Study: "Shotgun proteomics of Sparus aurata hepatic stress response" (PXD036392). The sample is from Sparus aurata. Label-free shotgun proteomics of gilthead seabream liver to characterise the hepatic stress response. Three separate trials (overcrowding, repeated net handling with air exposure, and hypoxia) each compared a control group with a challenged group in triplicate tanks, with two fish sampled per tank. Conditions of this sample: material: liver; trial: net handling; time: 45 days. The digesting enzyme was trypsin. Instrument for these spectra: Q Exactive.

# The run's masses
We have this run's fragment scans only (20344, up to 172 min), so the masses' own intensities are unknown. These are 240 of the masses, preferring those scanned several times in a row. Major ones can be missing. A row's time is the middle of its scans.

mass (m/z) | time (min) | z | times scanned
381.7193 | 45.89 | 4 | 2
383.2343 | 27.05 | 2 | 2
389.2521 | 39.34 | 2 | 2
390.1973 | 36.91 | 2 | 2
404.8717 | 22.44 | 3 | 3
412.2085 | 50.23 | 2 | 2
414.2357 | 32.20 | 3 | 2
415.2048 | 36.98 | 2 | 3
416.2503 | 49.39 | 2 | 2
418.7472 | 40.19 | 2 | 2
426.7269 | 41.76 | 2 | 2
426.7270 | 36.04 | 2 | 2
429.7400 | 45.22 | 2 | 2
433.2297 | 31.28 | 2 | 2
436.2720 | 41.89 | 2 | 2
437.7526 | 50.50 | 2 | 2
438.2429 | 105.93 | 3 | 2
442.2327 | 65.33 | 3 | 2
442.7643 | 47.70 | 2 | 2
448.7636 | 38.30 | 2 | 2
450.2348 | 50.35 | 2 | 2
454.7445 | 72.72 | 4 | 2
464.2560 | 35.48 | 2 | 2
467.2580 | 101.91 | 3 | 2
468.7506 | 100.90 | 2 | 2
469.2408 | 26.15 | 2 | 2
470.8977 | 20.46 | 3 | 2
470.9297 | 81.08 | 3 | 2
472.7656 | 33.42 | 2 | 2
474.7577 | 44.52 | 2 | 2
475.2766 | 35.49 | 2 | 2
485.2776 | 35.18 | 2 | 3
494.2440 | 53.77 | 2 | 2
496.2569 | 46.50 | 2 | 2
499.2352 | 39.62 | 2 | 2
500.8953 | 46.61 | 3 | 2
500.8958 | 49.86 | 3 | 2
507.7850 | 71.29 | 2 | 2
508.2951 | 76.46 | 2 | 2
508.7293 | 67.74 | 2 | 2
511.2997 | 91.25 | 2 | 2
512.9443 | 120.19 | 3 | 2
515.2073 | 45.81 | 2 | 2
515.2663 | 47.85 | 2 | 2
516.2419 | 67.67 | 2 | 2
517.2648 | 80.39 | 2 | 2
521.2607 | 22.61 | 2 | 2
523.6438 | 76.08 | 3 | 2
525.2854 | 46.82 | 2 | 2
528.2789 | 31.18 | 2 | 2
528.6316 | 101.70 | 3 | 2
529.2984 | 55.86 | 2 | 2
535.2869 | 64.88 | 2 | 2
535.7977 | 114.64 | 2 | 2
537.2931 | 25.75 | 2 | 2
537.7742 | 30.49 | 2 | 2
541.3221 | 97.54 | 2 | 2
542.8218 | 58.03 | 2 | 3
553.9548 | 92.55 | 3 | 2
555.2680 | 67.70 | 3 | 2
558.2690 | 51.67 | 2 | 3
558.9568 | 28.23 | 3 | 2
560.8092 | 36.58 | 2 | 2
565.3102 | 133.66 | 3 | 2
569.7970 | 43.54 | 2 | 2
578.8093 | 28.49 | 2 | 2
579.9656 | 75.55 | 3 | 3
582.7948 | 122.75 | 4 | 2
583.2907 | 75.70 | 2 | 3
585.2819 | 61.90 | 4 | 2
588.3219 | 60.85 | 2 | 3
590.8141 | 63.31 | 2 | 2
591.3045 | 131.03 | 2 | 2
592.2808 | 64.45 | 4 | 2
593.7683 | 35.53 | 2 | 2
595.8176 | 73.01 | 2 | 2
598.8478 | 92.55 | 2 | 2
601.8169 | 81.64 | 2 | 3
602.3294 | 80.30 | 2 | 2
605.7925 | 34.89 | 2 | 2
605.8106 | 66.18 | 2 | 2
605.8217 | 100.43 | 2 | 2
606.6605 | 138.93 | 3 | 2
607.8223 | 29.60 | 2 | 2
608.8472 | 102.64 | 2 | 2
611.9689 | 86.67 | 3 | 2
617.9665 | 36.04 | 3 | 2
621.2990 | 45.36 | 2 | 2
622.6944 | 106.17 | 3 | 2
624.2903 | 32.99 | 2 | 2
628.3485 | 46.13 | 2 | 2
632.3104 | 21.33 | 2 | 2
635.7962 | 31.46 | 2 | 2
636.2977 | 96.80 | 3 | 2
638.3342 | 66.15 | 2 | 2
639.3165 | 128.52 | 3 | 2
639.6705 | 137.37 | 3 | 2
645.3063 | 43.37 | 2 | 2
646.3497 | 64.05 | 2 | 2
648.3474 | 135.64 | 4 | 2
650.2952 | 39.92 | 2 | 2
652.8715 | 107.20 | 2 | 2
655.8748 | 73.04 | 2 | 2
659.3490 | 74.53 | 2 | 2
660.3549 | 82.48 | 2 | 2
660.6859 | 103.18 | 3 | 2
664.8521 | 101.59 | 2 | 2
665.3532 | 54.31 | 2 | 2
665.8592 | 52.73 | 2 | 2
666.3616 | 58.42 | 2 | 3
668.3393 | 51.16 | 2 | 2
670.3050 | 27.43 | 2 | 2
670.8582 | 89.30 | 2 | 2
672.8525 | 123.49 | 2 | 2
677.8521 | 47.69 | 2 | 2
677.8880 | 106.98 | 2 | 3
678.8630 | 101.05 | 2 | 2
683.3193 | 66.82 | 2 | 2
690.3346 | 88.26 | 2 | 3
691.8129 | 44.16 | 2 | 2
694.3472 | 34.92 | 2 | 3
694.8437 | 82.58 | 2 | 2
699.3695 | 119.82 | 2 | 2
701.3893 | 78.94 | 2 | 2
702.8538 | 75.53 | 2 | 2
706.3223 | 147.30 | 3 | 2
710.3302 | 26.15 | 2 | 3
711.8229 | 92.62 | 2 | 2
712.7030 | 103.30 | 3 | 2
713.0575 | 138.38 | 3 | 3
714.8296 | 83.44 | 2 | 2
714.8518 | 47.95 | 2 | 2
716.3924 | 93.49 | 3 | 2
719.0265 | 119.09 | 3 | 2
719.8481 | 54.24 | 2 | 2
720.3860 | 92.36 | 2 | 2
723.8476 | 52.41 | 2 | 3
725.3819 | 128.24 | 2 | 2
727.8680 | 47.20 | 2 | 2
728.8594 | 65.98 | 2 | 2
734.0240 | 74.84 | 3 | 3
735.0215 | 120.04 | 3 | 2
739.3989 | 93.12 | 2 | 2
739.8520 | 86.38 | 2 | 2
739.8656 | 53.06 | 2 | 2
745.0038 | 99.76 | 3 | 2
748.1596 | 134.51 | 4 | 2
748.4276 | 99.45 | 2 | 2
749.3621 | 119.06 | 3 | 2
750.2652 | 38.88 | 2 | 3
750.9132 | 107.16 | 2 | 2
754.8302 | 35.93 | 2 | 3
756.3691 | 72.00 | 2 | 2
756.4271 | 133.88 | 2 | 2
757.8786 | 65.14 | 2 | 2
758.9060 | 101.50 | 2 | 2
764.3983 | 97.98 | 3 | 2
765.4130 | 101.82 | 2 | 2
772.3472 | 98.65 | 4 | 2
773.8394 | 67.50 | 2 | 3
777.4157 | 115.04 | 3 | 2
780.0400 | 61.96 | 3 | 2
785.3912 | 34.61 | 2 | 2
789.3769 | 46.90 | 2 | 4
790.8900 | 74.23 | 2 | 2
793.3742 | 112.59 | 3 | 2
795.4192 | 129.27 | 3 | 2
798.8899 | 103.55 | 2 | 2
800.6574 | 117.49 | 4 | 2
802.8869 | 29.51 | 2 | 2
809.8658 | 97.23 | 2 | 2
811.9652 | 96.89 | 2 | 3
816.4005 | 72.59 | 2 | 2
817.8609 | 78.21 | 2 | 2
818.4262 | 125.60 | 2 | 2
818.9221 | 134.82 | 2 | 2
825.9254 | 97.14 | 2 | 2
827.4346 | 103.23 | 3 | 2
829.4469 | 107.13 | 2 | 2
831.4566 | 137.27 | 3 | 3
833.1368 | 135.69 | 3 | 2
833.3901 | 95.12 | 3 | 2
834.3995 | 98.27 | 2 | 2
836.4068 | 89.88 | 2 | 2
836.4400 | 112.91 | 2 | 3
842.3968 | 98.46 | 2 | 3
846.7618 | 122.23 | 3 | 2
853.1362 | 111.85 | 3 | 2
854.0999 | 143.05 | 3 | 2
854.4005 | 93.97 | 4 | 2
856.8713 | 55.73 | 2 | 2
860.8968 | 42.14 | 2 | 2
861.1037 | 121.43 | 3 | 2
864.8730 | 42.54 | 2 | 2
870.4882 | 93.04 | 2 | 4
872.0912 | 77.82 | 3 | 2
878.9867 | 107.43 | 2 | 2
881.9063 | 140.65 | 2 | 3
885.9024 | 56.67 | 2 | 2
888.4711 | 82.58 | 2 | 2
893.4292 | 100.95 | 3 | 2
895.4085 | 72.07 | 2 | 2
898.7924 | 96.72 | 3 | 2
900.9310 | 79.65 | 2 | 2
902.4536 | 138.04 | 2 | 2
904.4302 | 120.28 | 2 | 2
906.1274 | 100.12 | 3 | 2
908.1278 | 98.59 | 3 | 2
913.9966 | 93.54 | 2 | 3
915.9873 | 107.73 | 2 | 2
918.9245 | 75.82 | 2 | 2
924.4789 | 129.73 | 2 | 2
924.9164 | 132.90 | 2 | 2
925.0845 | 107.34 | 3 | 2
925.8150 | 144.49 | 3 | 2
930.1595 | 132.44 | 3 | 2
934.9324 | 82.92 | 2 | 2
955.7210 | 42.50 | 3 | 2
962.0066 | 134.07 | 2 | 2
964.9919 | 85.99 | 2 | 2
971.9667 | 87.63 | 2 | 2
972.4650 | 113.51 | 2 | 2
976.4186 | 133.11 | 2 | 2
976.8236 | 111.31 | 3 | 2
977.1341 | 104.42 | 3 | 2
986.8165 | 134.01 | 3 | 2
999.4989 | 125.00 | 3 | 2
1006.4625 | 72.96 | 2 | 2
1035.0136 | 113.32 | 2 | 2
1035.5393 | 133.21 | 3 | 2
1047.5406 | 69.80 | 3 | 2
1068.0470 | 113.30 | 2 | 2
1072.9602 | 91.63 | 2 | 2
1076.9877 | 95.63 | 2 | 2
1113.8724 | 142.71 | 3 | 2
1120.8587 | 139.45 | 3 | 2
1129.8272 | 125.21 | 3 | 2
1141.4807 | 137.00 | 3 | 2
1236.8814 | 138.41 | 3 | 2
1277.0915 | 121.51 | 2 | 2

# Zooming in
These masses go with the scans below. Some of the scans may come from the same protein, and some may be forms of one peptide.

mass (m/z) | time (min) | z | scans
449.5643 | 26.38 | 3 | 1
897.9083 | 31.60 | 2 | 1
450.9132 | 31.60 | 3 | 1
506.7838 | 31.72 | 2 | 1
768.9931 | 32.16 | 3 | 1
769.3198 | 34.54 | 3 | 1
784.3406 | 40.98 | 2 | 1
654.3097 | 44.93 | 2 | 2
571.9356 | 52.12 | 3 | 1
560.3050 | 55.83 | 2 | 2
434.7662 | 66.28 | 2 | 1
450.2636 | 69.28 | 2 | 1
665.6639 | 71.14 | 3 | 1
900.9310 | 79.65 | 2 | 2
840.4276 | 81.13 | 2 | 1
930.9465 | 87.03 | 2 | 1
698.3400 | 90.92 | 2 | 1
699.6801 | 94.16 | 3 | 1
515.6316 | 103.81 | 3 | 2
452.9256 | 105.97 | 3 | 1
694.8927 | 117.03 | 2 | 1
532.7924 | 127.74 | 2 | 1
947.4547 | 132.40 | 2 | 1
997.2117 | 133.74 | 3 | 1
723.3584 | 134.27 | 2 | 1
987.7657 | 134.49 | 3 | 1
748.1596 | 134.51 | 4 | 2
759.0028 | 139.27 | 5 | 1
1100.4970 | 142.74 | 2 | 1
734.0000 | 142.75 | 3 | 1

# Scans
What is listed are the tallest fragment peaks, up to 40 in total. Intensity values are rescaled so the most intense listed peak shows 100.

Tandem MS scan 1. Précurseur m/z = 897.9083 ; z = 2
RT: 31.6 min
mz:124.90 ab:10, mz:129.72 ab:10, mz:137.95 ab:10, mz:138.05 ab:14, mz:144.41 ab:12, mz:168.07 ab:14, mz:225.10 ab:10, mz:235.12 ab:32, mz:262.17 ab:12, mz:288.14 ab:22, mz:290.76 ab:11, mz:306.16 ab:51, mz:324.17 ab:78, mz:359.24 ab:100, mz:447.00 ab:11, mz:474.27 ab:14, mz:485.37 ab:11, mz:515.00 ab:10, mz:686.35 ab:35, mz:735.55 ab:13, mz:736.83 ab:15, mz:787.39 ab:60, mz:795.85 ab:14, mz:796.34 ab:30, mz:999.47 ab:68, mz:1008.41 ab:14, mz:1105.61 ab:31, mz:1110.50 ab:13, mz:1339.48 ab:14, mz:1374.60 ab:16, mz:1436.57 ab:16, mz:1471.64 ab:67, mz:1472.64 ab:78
Putative peptide: VSHPSC(cam)QPDTPDDLRA
Match confidence: probable, 90%
Interpreted peaks: 359.24 -> y3 | 324.17 -> b3 | 1472.64 -> y13 isotope | 999.47 -> y9 | 1471.64 -> y13 | 787.39 -> y7 | 306.16 -> b3-H2O | 686.35 -> y6 | 235.12 -> internal-HP | 796.34 -> b7 | 1436.57 -> b13 | 1374.60 -> y12 | 474.27 -> y4 | 1008.41 -> b9 | 795.85 -> y14-H2O++ | 1110.50 -> y10-NH3 | 225.10 -> internal-SH

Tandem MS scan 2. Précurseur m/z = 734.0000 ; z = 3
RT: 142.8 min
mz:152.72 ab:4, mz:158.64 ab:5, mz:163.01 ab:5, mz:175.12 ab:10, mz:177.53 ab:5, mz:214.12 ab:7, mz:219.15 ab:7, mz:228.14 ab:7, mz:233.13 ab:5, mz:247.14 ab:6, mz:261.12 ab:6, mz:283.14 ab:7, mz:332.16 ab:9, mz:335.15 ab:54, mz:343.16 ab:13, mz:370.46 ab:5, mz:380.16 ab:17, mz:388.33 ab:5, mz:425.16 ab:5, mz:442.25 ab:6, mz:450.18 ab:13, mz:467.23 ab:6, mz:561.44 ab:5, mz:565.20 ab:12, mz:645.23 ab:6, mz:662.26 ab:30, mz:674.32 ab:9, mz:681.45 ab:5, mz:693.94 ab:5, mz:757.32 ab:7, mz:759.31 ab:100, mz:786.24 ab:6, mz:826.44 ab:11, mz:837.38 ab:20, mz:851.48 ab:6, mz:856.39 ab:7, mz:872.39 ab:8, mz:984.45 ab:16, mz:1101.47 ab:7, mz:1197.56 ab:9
Putative peptide: VQDPYAYFVNMLPPDDC(cam)R
Match confidence: confident, 99%
Interpreted peaks: 759.31 -> y6 | 335.15 -> y2 | 662.26 -> y5 | 837.38 -> b7 | 380.16 -> y6++ | 984.45 -> b8 | 450.18 -> y3 | 343.16 -> b3 | 565.20 -> y4 | 175.12 -> y1 | 674.32 -> b6 | 1197.56 -> b10 | 332.16 -> internal-PYA | 872.39 -> y7 | 214.12 -> internal-VN | 228.14 -> b2 | 219.15 -> internal-FV-CO | 645.23 -> y5-NH3 | 261.12 -> internal-PY | 247.14 -> internal-FV | 425.16 -> internal-PPDD | 233.13 -> internal-PY-CO

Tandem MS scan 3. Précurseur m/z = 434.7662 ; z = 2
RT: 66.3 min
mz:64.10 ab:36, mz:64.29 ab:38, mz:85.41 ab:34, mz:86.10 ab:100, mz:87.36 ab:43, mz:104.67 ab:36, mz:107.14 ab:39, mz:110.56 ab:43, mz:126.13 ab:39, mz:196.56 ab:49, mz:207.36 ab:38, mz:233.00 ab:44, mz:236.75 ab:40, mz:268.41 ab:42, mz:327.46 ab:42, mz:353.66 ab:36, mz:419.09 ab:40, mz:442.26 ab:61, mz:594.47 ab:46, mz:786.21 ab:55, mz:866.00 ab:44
Putative peptide: LQGKPPTK
Match confidence: possible, 60%
Interpreted peaks: 86.10 -> imm. L/I | 442.26 -> y4

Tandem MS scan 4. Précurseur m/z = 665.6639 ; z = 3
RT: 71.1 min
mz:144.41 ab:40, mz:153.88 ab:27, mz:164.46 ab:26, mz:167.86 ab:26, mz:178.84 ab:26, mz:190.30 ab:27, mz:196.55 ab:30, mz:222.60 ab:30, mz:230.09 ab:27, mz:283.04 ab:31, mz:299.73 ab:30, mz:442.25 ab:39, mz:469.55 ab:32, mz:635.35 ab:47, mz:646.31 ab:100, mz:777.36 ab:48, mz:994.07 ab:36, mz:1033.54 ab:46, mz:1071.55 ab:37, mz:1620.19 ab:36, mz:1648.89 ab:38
Putative peptide: RTYITPPGQGFMPSDTAR
Match confidence: possible, 60%
Interpreted peaks: 646.31 -> y6 | 777.36 -> y7 | 635.35 -> b5 | 1071.55 -> b10

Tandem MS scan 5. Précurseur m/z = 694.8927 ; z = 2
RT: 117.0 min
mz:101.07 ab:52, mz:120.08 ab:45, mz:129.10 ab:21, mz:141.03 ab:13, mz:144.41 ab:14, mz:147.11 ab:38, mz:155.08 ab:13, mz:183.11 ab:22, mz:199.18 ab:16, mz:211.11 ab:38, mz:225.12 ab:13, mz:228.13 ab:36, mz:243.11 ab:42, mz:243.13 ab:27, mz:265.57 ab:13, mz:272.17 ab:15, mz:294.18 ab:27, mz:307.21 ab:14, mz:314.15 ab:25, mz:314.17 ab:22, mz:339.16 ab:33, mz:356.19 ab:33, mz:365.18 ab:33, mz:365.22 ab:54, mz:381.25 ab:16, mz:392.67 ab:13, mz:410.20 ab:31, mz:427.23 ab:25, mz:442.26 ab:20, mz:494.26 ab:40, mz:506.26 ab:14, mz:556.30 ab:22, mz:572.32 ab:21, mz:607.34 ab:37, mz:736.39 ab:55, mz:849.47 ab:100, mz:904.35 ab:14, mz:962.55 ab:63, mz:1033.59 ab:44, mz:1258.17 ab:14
Putative peptide: LNQALLEIEAFK
Match confidence: confident, 99%
Interpreted peaks: 849.47 -> y7 | 962.55 -> y8 | 736.39 -> y6 | 365.22 -> y3 | 101.07 -> imm. Q | 120.08 -> imm. F | 1033.59 -> y9 | 243.11 -> internal-NQ | 494.26 -> y4 | 147.11 -> y1 | 211.11 -> b2-NH3 | 607.34 -> y5 | 228.13 -> b2 | 339.16 -> b3-NH3 | 356.19 -> b3 | 410.20 -> b4-NH3 | 243.13 -> internal-LE | 294.18 -> y2 | 314.15 -> internal-NQA | 427.23 -> b4 | 314.17 -> internal-IEA | 572.32 -> y10-H2O++ | 129.10 -> y1-H2O | 225.12 -> internal-LE-H2O

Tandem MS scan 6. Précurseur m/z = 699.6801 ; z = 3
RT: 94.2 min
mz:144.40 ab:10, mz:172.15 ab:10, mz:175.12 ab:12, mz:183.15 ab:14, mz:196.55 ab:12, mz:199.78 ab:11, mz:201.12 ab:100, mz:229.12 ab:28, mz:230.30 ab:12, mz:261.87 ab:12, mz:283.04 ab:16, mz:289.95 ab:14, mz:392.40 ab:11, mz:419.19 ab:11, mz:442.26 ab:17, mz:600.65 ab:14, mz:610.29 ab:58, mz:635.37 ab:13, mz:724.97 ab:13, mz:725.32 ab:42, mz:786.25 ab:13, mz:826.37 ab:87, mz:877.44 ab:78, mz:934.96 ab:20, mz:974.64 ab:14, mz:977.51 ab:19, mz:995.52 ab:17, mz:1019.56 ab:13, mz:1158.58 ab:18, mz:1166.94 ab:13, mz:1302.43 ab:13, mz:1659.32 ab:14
Putative peptide: DLDPTRPVTYITDSNYAR
Match confidence: probable, 90%
Interpreted peaks: 201.12 -> a2 | 826.37 -> y7 | 877.44 -> y15++ | 610.29 -> y5 | 725.32 -> y6 | 229.12 -> b2 | 934.96 -> y16++ | 977.51 -> b9-H2O | 1158.58 -> b10 | 995.52 -> b9 | 175.12 -> y1

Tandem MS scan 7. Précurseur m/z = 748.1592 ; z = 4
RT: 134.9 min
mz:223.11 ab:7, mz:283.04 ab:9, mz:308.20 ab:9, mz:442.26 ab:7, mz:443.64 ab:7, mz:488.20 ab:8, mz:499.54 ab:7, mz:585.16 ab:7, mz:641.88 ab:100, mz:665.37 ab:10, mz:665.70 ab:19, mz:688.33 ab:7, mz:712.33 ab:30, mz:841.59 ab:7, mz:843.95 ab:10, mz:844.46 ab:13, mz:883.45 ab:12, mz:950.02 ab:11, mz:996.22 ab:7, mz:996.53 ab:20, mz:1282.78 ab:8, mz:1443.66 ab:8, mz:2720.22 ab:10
Putative peptide: AKPSSTDPVIPPITMGDPPIGFRDVLLR
Match confidence: possible, 60%
Interpreted peaks: 641.88 -> y11++ | 996.53 -> b10 | 665.70 -> y18+++ isotope | 844.46 -> y15++ isotope | 883.45 -> b9 | 665.37 -> y18+++ | 843.95 -> y15++ | 308.20 -> y5++ | 488.20 -> internal-PSSTD

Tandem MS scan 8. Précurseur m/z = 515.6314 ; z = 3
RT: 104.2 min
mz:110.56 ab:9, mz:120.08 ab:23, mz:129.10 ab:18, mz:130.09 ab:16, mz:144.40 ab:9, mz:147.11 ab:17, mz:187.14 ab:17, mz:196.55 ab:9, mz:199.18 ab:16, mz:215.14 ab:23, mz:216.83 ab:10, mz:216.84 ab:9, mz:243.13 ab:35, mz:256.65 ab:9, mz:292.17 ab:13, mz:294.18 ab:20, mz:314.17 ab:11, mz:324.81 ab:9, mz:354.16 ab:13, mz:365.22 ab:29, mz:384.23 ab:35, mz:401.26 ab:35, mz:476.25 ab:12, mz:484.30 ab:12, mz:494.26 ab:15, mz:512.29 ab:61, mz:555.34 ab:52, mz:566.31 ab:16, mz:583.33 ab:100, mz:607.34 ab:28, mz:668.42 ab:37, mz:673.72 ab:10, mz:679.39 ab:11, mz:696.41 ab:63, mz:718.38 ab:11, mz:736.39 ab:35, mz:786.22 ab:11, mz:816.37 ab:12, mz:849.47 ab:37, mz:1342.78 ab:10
Compared with scan 5, this peptide measures about 156.10 Da heavier. The peaks in common include that scan's y1, y2, y3, y4, y5, y6 and y7. Shifted by that mass: that scan's b2 to 384.23 (b3 here), b3 to 512.29 (b4 here), b4 to 583.33 (b5 here).
Putative peptide: RLNQALLEIEAFK
Match confidence: confident, 99%
Interpreted peaks: 583.33 -> b5 | 696.41 -> b6 | 512.29 -> b4 | 555.34 -> a5 | 849.47 -> y7 | 668.42 -> a6 | 243.13 -> internal-LE | 384.23 -> b3 | 736.39 -> y6 | 365.22 -> y3 | 607.34 -> y5 | 120.08 -> imm. F | 215.14 -> internal-LE-CO | 294.18 -> y2 | 129.10 -> y1-H2O | 147.11 -> y1 | 130.09 -> y1-NH3 | 566.31 -> b5-NH3 | 494.26 -> y4 | 292.17 -> b5++ | 476.25 -> y4-H2O | 484.30 -> a4 | 718.38 -> y6-H2O | 314.17 -> internal-IEA | 679.39 -> b6-NH3 | 256.65 -> b4++

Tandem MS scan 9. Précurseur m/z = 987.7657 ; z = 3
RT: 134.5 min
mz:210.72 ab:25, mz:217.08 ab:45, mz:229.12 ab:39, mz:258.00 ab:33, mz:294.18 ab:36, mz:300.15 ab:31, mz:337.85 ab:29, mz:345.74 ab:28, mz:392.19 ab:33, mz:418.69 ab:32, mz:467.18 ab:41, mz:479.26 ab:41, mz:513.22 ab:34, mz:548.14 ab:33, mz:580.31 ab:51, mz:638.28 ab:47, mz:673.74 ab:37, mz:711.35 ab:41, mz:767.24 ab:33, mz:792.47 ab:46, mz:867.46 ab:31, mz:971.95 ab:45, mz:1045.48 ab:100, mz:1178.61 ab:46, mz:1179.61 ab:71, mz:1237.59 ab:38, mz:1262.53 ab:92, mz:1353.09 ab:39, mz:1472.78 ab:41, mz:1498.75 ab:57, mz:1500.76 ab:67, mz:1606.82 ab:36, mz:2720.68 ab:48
Putative peptide: DLSPQNLVDC(cam)VSENQGC(cam)GGGYMTNAFK
Match confidence: probable, 90%
Interpreted peaks: 1045.48 -> y10 | 1262.53 -> y12 | 580.31 -> y5 | 638.28 -> b6-NH3 | 711.35 -> y6 | 479.26 -> y4 | 229.12 -> b2 | 294.18 -> y2 | 867.46 -> b8

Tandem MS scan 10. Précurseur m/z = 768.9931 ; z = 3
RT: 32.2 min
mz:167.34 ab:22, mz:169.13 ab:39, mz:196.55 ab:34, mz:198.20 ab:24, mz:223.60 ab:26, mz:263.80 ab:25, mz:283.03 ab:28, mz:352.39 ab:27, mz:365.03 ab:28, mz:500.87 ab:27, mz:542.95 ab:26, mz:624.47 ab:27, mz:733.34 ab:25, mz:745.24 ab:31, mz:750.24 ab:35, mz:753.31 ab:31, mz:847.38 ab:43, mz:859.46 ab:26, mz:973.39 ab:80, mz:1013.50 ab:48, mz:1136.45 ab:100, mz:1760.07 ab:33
Putative peptide: GYVGNHC(cam)GQPVC(cam)ENGC(cam)LNGGR
Match confidence: possible, 60%
Interpreted peaks: 1136.45 -> y10 | 973.39 -> b9 | 847.38 -> y8 | 733.34 -> y7

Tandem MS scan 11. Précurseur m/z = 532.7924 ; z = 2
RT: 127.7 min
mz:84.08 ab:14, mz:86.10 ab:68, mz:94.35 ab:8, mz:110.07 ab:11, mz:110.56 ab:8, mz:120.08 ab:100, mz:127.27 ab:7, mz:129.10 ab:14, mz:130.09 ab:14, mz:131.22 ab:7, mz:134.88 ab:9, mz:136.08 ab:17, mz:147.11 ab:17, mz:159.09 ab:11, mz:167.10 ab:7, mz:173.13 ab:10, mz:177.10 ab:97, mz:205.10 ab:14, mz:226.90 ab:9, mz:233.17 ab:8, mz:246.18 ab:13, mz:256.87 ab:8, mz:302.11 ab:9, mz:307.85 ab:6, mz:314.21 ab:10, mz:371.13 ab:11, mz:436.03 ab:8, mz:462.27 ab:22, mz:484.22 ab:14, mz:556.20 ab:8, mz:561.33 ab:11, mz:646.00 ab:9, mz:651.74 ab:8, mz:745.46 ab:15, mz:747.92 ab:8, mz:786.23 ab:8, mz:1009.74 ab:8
Putative peptide: GFDWSLIVK
Match confidence: probable, 95%
Interpreted peaks: 120.08 -> imm. F | 177.10 -> a2 | 86.10 -> imm. L/I | 147.11 -> y1 | 745.46 -> y6 | 130.09 -> y1-NH3 | 205.10 -> b2 | 84.08 -> imm. K-NH3 | 129.10 -> y1-H2O | 246.18 -> y2 | 159.09 -> imm. W | 314.21 -> internal-SLI | 302.11 -> b3-H2O

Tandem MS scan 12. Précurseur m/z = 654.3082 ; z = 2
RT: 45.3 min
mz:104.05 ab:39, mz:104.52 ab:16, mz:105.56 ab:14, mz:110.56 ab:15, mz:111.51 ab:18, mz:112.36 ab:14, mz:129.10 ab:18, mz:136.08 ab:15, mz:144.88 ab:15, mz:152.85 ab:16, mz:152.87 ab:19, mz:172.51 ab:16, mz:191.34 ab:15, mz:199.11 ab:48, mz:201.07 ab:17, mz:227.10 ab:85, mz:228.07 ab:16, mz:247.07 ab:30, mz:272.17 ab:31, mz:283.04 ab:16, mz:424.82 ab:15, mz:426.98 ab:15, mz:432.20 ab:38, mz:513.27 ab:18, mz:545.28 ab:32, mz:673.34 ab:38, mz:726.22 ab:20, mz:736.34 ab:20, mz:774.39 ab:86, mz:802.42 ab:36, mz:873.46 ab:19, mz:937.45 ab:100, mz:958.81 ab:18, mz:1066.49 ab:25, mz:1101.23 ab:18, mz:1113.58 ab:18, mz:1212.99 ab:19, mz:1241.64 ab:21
Putative peptide: GSPEYTQLC(cam)PR
Match confidence: confident, 99%
Interpreted peaks: 937.45 -> y7 | 774.39 -> y6 | 432.20 -> y3 | 673.34 -> y5 | 545.28 -> y4 | 272.17 -> y2 | 1066.49 -> y8 | 136.08 -> imm. Y

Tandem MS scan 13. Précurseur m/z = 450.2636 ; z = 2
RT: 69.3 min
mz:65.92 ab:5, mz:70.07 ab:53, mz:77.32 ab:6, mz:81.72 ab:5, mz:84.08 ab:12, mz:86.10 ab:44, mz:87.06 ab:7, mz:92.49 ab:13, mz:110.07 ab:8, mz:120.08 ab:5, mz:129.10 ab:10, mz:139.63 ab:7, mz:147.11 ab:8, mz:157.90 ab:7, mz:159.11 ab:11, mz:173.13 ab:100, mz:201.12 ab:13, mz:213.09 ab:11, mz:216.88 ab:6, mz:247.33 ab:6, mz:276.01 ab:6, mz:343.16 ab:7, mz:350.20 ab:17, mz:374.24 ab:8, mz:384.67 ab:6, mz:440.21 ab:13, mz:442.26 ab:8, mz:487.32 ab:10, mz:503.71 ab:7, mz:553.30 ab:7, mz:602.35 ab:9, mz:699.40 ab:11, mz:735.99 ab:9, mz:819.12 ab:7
Putative peptide: SLPDLNLK
Match confidence: confident, 98%
Interpreted peaks: 173.13 -> a2 | 70.07 -> imm. P | 86.10 -> imm. L/I | 350.20 -> y6++ | 201.12 -> b2 | 440.21 -> internal-PDLN | 84.08 -> imm. K-NH3 | 699.40 -> y6 | 213.09 -> internal-PD | 487.32 -> y4 | 129.10 -> y1-H2O | 602.35 -> y5 | 374.24 -> y3 | 147.11 -> y1 | 343.16 -> internal-DLN | 87.06 -> imm. N | 553.30 -> internal-PDLNL

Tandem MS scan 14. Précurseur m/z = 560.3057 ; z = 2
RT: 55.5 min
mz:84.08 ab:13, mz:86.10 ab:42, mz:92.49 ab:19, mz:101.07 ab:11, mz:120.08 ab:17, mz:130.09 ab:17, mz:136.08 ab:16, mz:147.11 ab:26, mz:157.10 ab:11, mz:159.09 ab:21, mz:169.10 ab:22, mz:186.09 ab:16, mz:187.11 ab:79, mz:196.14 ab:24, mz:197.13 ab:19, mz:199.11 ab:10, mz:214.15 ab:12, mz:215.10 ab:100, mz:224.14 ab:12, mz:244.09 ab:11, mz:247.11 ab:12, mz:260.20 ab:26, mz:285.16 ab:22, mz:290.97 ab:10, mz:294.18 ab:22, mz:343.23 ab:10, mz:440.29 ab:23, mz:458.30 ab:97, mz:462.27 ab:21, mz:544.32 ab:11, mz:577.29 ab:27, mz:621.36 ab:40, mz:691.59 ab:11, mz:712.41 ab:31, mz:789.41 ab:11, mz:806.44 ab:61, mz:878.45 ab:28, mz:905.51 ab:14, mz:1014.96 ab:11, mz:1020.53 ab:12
Putative peptide: VDVGQYPTIK
Match confidence: confident, 99%
Interpreted peaks: 215.10 -> b2 | 458.30 -> y4 | 187.11 -> a2 | 806.44 -> y7 | 86.10 -> imm. L/I | 621.36 -> y5 | 147.11 -> y1 | 260.20 -> y2 | 440.29 -> y4-H2O | 285.16 -> internal-VGQ | 130.09 -> y1-NH3 | 136.08 -> imm. Y | 186.09 -> internal-GQ | 905.51 -> y8 | 84.08 -> imm. K-NH3 | 1020.53 -> y9 | 789.41 -> y7-NH3 | 101.07 -> imm. Q | 157.10 -> internal-VG | 343.23 -> y3-H2O | 199.11 -> internal-PT

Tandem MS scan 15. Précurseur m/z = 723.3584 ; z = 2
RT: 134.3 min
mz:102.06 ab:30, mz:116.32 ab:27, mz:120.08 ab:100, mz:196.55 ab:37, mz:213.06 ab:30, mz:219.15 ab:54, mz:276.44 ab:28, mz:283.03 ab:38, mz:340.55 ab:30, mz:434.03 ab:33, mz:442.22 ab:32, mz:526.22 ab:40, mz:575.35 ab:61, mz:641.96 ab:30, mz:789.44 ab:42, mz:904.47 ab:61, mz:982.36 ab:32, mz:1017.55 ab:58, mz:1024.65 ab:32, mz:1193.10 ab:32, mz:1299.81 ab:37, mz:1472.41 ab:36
Putative peptide: (ac)-AEGELDVDSLISR
Match confidence: probable, 90%
Interpreted peaks: 904.47 -> y8 | 575.35 -> y5 | 1017.55 -> y9 | 789.44 -> y7 | 102.06 -> imm. E

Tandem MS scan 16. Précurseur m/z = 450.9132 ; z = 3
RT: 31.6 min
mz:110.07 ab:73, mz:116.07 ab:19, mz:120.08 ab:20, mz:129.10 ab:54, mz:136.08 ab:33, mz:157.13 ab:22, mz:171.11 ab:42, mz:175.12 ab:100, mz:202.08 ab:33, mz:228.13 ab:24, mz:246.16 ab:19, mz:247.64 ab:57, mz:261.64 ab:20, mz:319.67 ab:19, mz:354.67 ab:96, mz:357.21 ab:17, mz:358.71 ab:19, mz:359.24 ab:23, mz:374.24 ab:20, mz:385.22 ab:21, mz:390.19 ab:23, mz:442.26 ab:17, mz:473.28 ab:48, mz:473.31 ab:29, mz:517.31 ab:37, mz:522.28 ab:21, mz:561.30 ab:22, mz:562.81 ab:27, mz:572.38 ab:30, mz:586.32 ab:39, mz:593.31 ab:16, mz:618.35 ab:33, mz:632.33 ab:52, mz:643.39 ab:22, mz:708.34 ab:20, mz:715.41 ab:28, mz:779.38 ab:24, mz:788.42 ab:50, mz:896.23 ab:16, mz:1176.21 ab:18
Putative peptide: DRLHADAVNLAR
Match confidence: confident, 99%
Interpreted peaks: 175.12 -> y1 | 354.67 -> b6++ | 110.07 -> imm. H | 473.28 -> y4 | 171.11 -> internal-AV | 618.35 -> y11++ | 779.38 -> b7 | 228.13 -> internal-NL | 390.19 -> b7++ | 359.24 -> y3 | 643.39 -> y6 | 385.22 -> b3 | 522.28 -> b4 | 261.64 -> b4++ | 708.34 -> b6 | 246.16 -> y2 | 593.31 -> b5

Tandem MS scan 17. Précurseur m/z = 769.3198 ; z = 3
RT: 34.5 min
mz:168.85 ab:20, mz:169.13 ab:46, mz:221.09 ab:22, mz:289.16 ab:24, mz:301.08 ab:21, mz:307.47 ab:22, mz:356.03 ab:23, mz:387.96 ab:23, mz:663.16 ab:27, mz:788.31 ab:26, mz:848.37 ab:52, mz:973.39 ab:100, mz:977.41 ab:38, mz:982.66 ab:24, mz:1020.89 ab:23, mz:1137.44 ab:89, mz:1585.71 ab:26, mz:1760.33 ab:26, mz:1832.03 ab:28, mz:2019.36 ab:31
Putative peptide: GYVGNHC(cam)GQPVC(cam)ENGC(cam)LN(deam)GGR
Match confidence: possible, 60%
Runners-up: GYVGNHC(cam)GQPVC(cam)EN(deam)GC(cam)LNGGR - unlikely, 25%
Positional isomers that this scan does not fully resolve.
Interpreted peaks, taking the likeliest candidate: 973.39 -> b9 | 1137.44 -> y10 | 848.37 -> y8 | 977.41 -> y9 | 788.31 -> b7 | 289.16 -> y3 | 221.09 -> b2

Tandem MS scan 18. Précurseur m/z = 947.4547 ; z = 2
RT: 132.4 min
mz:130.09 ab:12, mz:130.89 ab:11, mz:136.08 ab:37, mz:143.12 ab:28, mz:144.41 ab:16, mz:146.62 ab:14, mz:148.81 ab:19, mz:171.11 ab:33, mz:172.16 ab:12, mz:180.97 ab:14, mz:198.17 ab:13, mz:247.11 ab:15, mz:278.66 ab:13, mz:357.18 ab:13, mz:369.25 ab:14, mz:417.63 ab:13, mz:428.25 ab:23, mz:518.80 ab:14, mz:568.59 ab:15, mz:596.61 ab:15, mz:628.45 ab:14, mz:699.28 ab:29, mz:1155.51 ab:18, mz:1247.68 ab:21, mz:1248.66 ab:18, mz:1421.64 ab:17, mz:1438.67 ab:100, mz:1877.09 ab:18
Putative peptide: GIEGVPSVDDLISNYC(cam)R
Match confidence: probable, 90%
Interpreted peaks: 1438.67 -> y12 | 136.08 -> imm. Y | 171.11 -> b2 | 699.28 -> y5 | 143.12 -> a2 | 428.25 -> internal-LISN | 1155.51 -> y9 | 1421.64 -> y12-NH3 | 357.18 -> b4

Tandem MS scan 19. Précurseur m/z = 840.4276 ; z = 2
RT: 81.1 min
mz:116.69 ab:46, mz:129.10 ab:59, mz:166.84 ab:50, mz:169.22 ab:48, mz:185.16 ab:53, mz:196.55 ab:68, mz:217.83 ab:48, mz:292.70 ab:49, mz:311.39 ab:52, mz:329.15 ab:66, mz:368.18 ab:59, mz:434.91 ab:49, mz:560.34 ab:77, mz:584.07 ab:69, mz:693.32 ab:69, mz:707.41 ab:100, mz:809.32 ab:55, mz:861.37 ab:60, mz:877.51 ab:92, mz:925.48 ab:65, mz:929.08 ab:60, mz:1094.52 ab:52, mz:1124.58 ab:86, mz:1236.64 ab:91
Putative peptide: STTGPTEEGLFLQTAK
Match confidence: probable, 90%
Interpreted peaks: 707.41 -> y6 | 877.51 -> y8 | 1236.64 -> y11 | 560.34 -> y5 | 329.15 -> b4-H2O | 129.10 -> y1-H2O

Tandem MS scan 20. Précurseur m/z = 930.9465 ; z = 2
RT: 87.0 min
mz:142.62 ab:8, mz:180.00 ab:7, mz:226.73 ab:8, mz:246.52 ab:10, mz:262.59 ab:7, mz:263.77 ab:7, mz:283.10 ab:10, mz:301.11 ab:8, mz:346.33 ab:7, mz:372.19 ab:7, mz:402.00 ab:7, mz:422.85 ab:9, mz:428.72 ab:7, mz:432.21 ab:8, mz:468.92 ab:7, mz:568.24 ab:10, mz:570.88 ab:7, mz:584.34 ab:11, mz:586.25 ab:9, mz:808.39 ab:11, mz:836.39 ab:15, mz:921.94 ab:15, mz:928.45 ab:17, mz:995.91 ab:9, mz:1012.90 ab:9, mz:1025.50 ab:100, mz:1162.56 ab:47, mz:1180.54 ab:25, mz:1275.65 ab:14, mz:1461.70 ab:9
Putative peptide: ENGVDAIHPGYGFLSER
Match confidence: probable, 90%
Interpreted peaks: 1025.50 -> y9 | 1162.56 -> y10 | 928.45 -> y8 | 921.94 -> prec-H2O++ | 836.39 -> b8 | 1275.65 -> y11 | 808.39 -> a8 | 283.10 -> b3-H2O | 568.24 -> b6-H2O | 586.25 -> b6 | 1461.70 -> y13 | 301.11 -> b3

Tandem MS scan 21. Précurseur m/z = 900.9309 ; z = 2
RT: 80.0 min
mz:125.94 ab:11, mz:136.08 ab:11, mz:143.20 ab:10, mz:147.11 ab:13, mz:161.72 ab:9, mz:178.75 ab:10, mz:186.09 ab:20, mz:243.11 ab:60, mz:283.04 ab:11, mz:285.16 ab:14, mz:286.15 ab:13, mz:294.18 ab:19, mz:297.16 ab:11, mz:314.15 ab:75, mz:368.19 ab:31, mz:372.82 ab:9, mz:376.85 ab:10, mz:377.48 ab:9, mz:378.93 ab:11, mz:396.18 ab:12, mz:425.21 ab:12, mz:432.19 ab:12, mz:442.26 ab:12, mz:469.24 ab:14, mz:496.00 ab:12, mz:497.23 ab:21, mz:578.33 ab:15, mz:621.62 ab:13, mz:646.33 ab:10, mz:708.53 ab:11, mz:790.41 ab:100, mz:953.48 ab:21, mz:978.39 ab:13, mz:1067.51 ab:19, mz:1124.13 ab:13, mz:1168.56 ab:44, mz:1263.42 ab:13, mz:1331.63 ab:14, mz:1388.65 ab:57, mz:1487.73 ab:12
Putative peptide: GANAVGYTNYPDNAVFK
Match confidence: confident, 99%
Interpreted peaks: 790.41 -> y7 | 314.15 -> b4 | 243.11 -> b3 | 1388.65 -> y12 | 1168.56 -> y10 | 953.48 -> y8 | 497.23 -> internal-PDNAV | 186.09 -> internal-AN | 1067.51 -> y9 | 294.18 -> y2 | 578.33 -> y5 | 1331.63 -> y11 | 285.16 -> internal-NAV | 147.11 -> y1 | 286.15 -> a4 | 396.18 -> b5-NH3 | 136.08 -> imm. Y

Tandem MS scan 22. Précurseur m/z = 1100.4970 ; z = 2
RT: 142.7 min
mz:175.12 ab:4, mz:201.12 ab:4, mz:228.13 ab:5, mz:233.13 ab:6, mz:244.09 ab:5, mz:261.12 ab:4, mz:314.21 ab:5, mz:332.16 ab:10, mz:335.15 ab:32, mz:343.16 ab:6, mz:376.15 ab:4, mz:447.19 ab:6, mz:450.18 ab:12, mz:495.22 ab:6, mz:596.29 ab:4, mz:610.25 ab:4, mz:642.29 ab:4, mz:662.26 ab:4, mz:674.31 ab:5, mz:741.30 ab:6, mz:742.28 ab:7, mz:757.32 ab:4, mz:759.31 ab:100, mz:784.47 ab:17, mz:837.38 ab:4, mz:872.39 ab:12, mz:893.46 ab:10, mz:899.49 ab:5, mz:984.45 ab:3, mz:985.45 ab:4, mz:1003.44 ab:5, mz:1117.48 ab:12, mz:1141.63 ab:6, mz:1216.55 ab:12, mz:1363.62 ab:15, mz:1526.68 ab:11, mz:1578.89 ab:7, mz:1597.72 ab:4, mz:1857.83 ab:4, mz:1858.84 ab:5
Same neutral mass as scan 2, in a different charge state and at about the same time. The peaks in common include that scan's b7, b8, y1, y2, y3, y5, y6 and y7.
Putative peptide: VQDPYAYFVNMLPPDDC(cam)R
Match confidence: confident, 99%
Interpreted peaks: 759.31 -> y6 | 335.15 -> y2 | 1363.62 -> y11 | 1117.48 -> y9 | 450.18 -> y3 | 1216.55 -> y10 | 872.39 -> y7 | 1526.68 -> y12 | 332.16 -> internal-PYA | 742.28 -> y6-NH3 | 447.19 -> internal-DPYA | 233.13 -> internal-PY-CO | 495.22 -> internal-PYAY | 741.30 -> y6-H2O | 343.16 -> b3 | 228.13 -> b2 | 1858.84 -> y15 isotope | 674.31 -> b6 | 1003.44 -> y8 | 244.09 -> internal-QD | 662.26 -> y5 | 261.12 -> internal-PY | 1597.72 -> y13 | 642.29 -> internal-PYAYF | 175.12 -> y1 | 837.38 -> b7 | 1857.83 -> y15 | 985.45 -> b8 isotope | 376.15 -> internal-DPY | 984.45 -> b8

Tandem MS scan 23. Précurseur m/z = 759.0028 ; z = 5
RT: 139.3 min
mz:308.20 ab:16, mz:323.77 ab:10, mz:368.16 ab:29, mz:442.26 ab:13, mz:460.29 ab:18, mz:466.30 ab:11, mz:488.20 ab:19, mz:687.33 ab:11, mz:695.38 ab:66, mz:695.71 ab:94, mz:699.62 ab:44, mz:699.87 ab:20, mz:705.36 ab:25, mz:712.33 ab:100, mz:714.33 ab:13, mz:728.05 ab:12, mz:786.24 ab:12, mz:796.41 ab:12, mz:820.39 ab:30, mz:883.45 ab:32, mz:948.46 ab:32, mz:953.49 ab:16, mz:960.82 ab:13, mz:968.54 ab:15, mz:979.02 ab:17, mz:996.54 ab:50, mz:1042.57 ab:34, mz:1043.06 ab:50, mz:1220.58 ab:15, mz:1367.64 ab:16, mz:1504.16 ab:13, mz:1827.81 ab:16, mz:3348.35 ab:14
Putative peptide: AKPSSTDPVIPPITMGDPPIGFRDVLLRDGPEGFAK
Match confidence: possible, 60%
Interpreted peaks: 695.71 -> y19+++ isotope | 695.38 -> y19+++ | 996.54 -> b10 | 1042.57 -> y19++ | 883.45 -> b9 | 820.39 -> y8 | 705.36 -> y7 | 699.87 -> y13-H2O++ | 488.20 -> internal-PSSTD | 308.20 -> internal-IPP | 968.54 -> a10 | 796.41 -> y22+++ | 687.33 -> b7

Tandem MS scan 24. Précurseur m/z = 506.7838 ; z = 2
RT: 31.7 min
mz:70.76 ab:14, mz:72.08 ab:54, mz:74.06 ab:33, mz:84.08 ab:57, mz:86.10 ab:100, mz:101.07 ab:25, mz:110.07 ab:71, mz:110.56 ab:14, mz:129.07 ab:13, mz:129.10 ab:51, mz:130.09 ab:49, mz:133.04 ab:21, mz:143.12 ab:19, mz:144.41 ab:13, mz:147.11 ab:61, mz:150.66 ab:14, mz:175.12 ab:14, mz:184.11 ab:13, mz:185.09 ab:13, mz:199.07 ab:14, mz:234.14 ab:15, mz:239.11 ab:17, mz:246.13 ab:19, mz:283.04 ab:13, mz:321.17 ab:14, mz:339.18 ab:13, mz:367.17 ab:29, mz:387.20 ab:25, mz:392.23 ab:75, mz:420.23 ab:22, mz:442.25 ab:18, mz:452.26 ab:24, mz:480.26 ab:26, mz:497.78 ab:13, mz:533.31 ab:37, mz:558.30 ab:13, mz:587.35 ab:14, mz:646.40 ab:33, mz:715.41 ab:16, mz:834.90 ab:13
Putative peptide: AGTHILC(cam)IK
Match confidence: confident, 99%
Interpreted peaks: 86.10 -> imm. L/I | 392.23 -> y6++ | 110.07 -> imm. H | 147.11 -> y1 | 84.08 -> imm. K-NH3 | 129.10 -> y1-H2O | 130.09 -> y1-NH3 | 533.31 -> y4 | 646.40 -> y5 | 74.06 -> imm. T | 367.17 -> b4 | 480.26 -> b5 | 101.07 -> a2 | 387.20 -> internal-ILC(cam) | 452.26 -> a5 | 420.23 -> y3 | 133.04 -> imm. C(cam) | 239.11 -> internal-TH | 339.18 -> a4 | 497.78 -> prec-H2O++ | 129.07 -> b2

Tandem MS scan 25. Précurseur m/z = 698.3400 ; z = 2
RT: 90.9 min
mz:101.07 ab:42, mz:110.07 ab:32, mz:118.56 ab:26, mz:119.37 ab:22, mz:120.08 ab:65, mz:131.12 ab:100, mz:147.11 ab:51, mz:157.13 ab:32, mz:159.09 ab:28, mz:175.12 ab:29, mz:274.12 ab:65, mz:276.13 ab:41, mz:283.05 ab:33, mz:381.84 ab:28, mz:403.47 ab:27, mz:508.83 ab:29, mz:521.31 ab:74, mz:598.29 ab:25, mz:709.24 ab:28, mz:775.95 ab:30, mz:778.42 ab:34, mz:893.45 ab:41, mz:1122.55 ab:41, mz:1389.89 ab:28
Putative peptide: LC(cam)TQDAWFQVK
Match confidence: confident, 99%
Interpreted peaks: 521.31 -> y4 | 274.12 -> b2 | 120.08 -> imm. F | 147.11 -> y1 | 101.07 -> imm. Q | 276.13 -> internal-FQ | 1122.55 -> y9 | 893.45 -> y7 | 778.42 -> y6 | 159.09 -> imm. W

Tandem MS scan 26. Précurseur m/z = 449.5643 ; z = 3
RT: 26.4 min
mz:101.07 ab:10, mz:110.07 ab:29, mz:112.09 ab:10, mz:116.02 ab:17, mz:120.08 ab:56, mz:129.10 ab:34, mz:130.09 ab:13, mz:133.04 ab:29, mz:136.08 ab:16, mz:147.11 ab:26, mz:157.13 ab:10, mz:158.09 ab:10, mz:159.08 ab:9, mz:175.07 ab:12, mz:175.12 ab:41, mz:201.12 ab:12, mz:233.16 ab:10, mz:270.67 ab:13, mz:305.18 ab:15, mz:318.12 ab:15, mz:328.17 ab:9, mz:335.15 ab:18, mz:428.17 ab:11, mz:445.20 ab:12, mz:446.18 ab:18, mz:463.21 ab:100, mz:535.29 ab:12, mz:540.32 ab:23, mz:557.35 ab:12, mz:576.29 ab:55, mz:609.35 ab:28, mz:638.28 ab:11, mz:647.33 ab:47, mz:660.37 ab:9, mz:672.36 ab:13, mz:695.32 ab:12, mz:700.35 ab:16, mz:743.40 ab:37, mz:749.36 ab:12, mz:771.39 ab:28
Putative peptide: IRVNGC(cam)AIQC(cam)R
Match confidence: confident, 99%
Interpreted peaks: 463.21 -> y3 | 576.29 -> y4 | 647.33 -> y5 | 175.12 -> y1 | 743.40 -> a7 | 133.04 -> imm. C(cam) | 771.39 -> b7 | 540.32 -> b5 | 446.18 -> y3-NH3 | 335.15 -> y2 | 700.35 -> b6 | 318.12 -> y2-NH3 | 672.36 -> a6 | 270.67 -> b5++ | 445.20 -> y3-H2O | 101.07 -> imm. Q | 158.09 -> y1-NH3 | 112.09 -> imm. R-NH3

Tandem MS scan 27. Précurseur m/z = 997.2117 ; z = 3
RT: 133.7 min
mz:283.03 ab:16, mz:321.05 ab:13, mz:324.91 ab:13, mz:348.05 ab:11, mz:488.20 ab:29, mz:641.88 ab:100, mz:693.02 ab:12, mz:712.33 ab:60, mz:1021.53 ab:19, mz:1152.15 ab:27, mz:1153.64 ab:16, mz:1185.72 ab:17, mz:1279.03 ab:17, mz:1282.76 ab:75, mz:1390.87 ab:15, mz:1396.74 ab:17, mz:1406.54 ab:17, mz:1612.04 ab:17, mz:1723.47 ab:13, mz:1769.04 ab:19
Putative peptide: AKPSSTDPVIPPITMGDPPIGFRDVLLR
Match confidence: possible, 60%
Interpreted peaks: 641.88 -> y11++ | 1282.76 -> y11 | 488.20 -> internal-PSSTD | 1152.15 -> y21++ | 1185.72 -> y10

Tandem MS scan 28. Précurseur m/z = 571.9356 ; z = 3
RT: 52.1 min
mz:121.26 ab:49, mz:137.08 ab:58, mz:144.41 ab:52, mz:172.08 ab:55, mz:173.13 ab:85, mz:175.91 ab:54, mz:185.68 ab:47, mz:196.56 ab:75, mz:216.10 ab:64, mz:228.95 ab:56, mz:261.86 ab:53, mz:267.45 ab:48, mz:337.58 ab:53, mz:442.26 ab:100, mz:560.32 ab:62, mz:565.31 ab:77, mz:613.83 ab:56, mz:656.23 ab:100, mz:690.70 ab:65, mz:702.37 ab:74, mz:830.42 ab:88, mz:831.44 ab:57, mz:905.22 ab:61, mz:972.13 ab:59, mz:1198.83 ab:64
Putative peptide: QSDDGGNPLQHYNIR
Match confidence: probable, 90%
Interpreted peaks: 656.23 -> b7-H2O | 830.42 -> y6 | 565.31 -> y4 | 702.37 -> y5 | 216.10 -> b2

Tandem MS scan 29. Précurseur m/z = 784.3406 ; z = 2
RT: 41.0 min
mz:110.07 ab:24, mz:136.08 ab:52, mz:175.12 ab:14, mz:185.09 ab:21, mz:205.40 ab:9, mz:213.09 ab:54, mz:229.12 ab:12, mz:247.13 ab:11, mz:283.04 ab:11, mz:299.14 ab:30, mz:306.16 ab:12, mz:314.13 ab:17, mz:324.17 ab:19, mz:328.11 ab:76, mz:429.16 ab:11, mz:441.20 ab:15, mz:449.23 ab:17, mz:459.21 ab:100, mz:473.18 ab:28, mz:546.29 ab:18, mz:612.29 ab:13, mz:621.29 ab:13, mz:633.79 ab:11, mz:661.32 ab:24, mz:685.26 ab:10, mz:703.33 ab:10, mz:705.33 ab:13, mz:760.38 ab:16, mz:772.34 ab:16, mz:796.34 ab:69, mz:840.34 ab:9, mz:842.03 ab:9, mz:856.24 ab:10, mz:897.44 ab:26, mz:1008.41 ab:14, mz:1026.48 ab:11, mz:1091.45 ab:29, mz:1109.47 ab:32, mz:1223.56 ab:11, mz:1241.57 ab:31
Against scan 1, the neutral mass is about 227.14 Da lighter. Shared peaks include that scan's b3, b7 and b9. Moved by the same mass: that scan's y4 to 247.13 (y2 here), y6 to 459.21 (y4 here), y9 to 772.34 (y7 here).
Putative peptide: VSHPSC(cam)QPDTPDDL
Match confidence: probable, 90%
Interpreted peaks: 459.21 -> y4 | 328.11 -> internal-PDD | 796.34 -> b7 | 1109.47 -> b10 | 1091.45 -> b10-H2O | 473.18 -> internal-PSC(cam)Q | 110.07 -> imm. H | 324.17 -> b3 | 314.13 -> internal-PDT | 772.34 -> y7 | 441.20 -> y4-H2O | 1008.41 -> b9 | 229.12 -> y2-H2O | 306.16 -> b3-H2O | 429.16 -> internal-DTPD | 247.13 -> y2 | 685.26 -> internal-PSC(cam)QPD

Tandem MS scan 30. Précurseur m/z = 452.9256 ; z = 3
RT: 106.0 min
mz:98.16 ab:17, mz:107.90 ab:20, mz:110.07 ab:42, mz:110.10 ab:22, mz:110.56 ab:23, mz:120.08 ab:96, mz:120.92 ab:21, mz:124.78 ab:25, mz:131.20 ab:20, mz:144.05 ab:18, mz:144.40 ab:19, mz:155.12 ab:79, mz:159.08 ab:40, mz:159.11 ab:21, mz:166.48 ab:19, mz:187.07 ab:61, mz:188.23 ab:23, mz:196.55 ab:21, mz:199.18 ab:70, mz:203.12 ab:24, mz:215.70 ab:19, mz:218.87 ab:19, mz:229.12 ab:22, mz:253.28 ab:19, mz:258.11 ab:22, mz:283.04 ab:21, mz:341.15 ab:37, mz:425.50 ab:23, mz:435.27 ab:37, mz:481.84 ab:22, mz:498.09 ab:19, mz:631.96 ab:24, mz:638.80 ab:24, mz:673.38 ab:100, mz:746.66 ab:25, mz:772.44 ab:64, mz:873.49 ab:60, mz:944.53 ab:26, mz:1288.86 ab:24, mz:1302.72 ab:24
Putative peptide: LLDAATVTHLFR
Match confidence: probable, 90%
Interpreted peaks: 673.38 -> y5 | 120.08 -> imm. F | 199.18 -> a2 | 772.44 -> y6 | 873.49 -> y7 | 110.07 -> imm. H | 435.27 -> y3 | 944.53 -> y8 | 258.11 -> internal-DAA

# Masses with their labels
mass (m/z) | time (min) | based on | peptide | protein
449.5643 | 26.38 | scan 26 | IRVNGC(cam)AIQC(cam)R | Pyruvate carboxylase (A0A671YZ76)
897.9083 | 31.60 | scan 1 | VSHPSC(cam)QPDTPDDLRA | GSTZ1
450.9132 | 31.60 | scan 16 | DRLHADAVNLAR | Pyruvate carboxylase (A0A671YZ76)
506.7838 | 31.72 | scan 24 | AGTHILC(cam)IK | Pyruvate carboxylase (A0A671YZ76)
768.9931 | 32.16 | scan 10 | GYVGNHC(cam)GQPVC(cam)ENGC(cam)LNGGR (uncertain) | FBN1, if the peptide is right
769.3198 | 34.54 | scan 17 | GYVGNHC(cam)GQPVC(cam)ENGC(cam)LN(deam)GGR (site uncertain) | FBN1
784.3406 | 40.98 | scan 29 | VSHPSC(cam)QPDTPDDL | GSTZ1
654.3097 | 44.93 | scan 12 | GSPEYTQLC(cam)PR | FBN1
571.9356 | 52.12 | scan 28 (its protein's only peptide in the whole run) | QSDDGGNPLQHYNIR | ncam3 (rests on one peptide)
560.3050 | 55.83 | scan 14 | VDVGQYPTIK | GSTZ1
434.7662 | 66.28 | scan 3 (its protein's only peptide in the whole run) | LQGKPPTK (uncertain) | FCS-type domain-containing protein (A0A671WEF9), if the peptide is right (rests on one peptide)
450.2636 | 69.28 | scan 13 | SLPDLNLK | Pyruvate carboxylase (A0A671YZ76)
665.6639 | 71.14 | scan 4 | RTYITPPGQGFMPSDTAR (uncertain) | OSGEP, if the peptide is right
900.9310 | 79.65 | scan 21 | GANAVGYTNYPDNAVFK | Pyruvate carboxylase (A0A671YZ76)
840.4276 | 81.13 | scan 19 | STTGPTEEGLFLQTAK | ACAD11
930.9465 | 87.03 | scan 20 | ENGVDAIHPGYGFLSER | Pyruvate carboxylase (A0A671YZ76)
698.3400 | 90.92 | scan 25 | LC(cam)TQDAWFQVK | ECH1
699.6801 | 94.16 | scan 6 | DLDPTRPVTYITDSNYAR | GUSB
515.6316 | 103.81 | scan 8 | RLNQALLEIEAFK | GSTZ1
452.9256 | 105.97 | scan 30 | LLDAATVTHLFR | Proteasome subunit alpha type (A0A671VIW7)
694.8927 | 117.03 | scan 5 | LNQALLEIEAFK | GSTZ1
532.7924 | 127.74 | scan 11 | GFDWSLIVK | GUSB
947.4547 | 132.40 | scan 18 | GIEGVPSVDDLISNYC(cam)R | ACAD11
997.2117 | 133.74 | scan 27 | AKPSSTDPVIPPITMGDPPIGFRDVLLR (uncertain) | Pyruvate carboxylase (A0A671YZ76), if the peptide is right
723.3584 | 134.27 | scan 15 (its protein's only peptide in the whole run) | (ac)-AEGELDVDSLISR | Serine/threonine-protein phosphatase (A0A671XRC1) (rests on one peptide)
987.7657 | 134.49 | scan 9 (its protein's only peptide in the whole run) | DLSPQNLVDC(cam)VSENQGC(cam)GGGYMTNAFK | CTSK (rests on one peptide)
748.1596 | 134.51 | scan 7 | AKPSSTDPVIPPITMGDPPIGFRDVLLR (uncertain) | Pyruvate carboxylase (A0A671YZ76), if the peptide is right
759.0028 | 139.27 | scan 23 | AKPSSTDPVIPPITMGDPPIGFRDVLLRDGPEGFAK (uncertain) | Pyruvate carboxylase (A0A671YZ76), if the peptide is right
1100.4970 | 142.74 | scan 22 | VQDPYAYFVNMLPPDDC(cam)R | CFL1
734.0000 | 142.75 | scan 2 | VQDPYAYFVNMLPPDDC(cam)R | CFL1

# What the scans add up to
- Scans 1, 5, 8, 14 and 29: 5 peptides of Maleylacetoacetate isomerase (GSTZ1, A0A671U8C5). These scans cover residues 178-216 of its 216 residues.
- Scans 6 and 11: 2 peptides of Beta-glucuronidase (GUSB, A0A671TNR7). These scans cover residues 362-370 and 474-491 of its 656 residues.
- Scans 12 and 17: 2 peptides of Fibrillin-1 (FBN1, A0A671W6E2). These scans cover residues 95-115 and 950-960 of its 2740 residues. Scan 10 may belong here too.
- Scans 13, 16, 20, 21, 24 and 26: 6 peptides of Pyruvate carboxylase (PC, A0A671YZ76). These scans cover residues 115-131, 296-307, 363-370, 374-384, 652-668 and 740-748 of its 1186 residues. Scans 7, 23 and 27 may belong here too.
- Scans 18 and 19: 2 peptides of Acyl-CoA dehydrogenase family member 11 (ACAD11, A0A671WI08). These scans cover residues 271-287 and 351-366 of its 769 residues.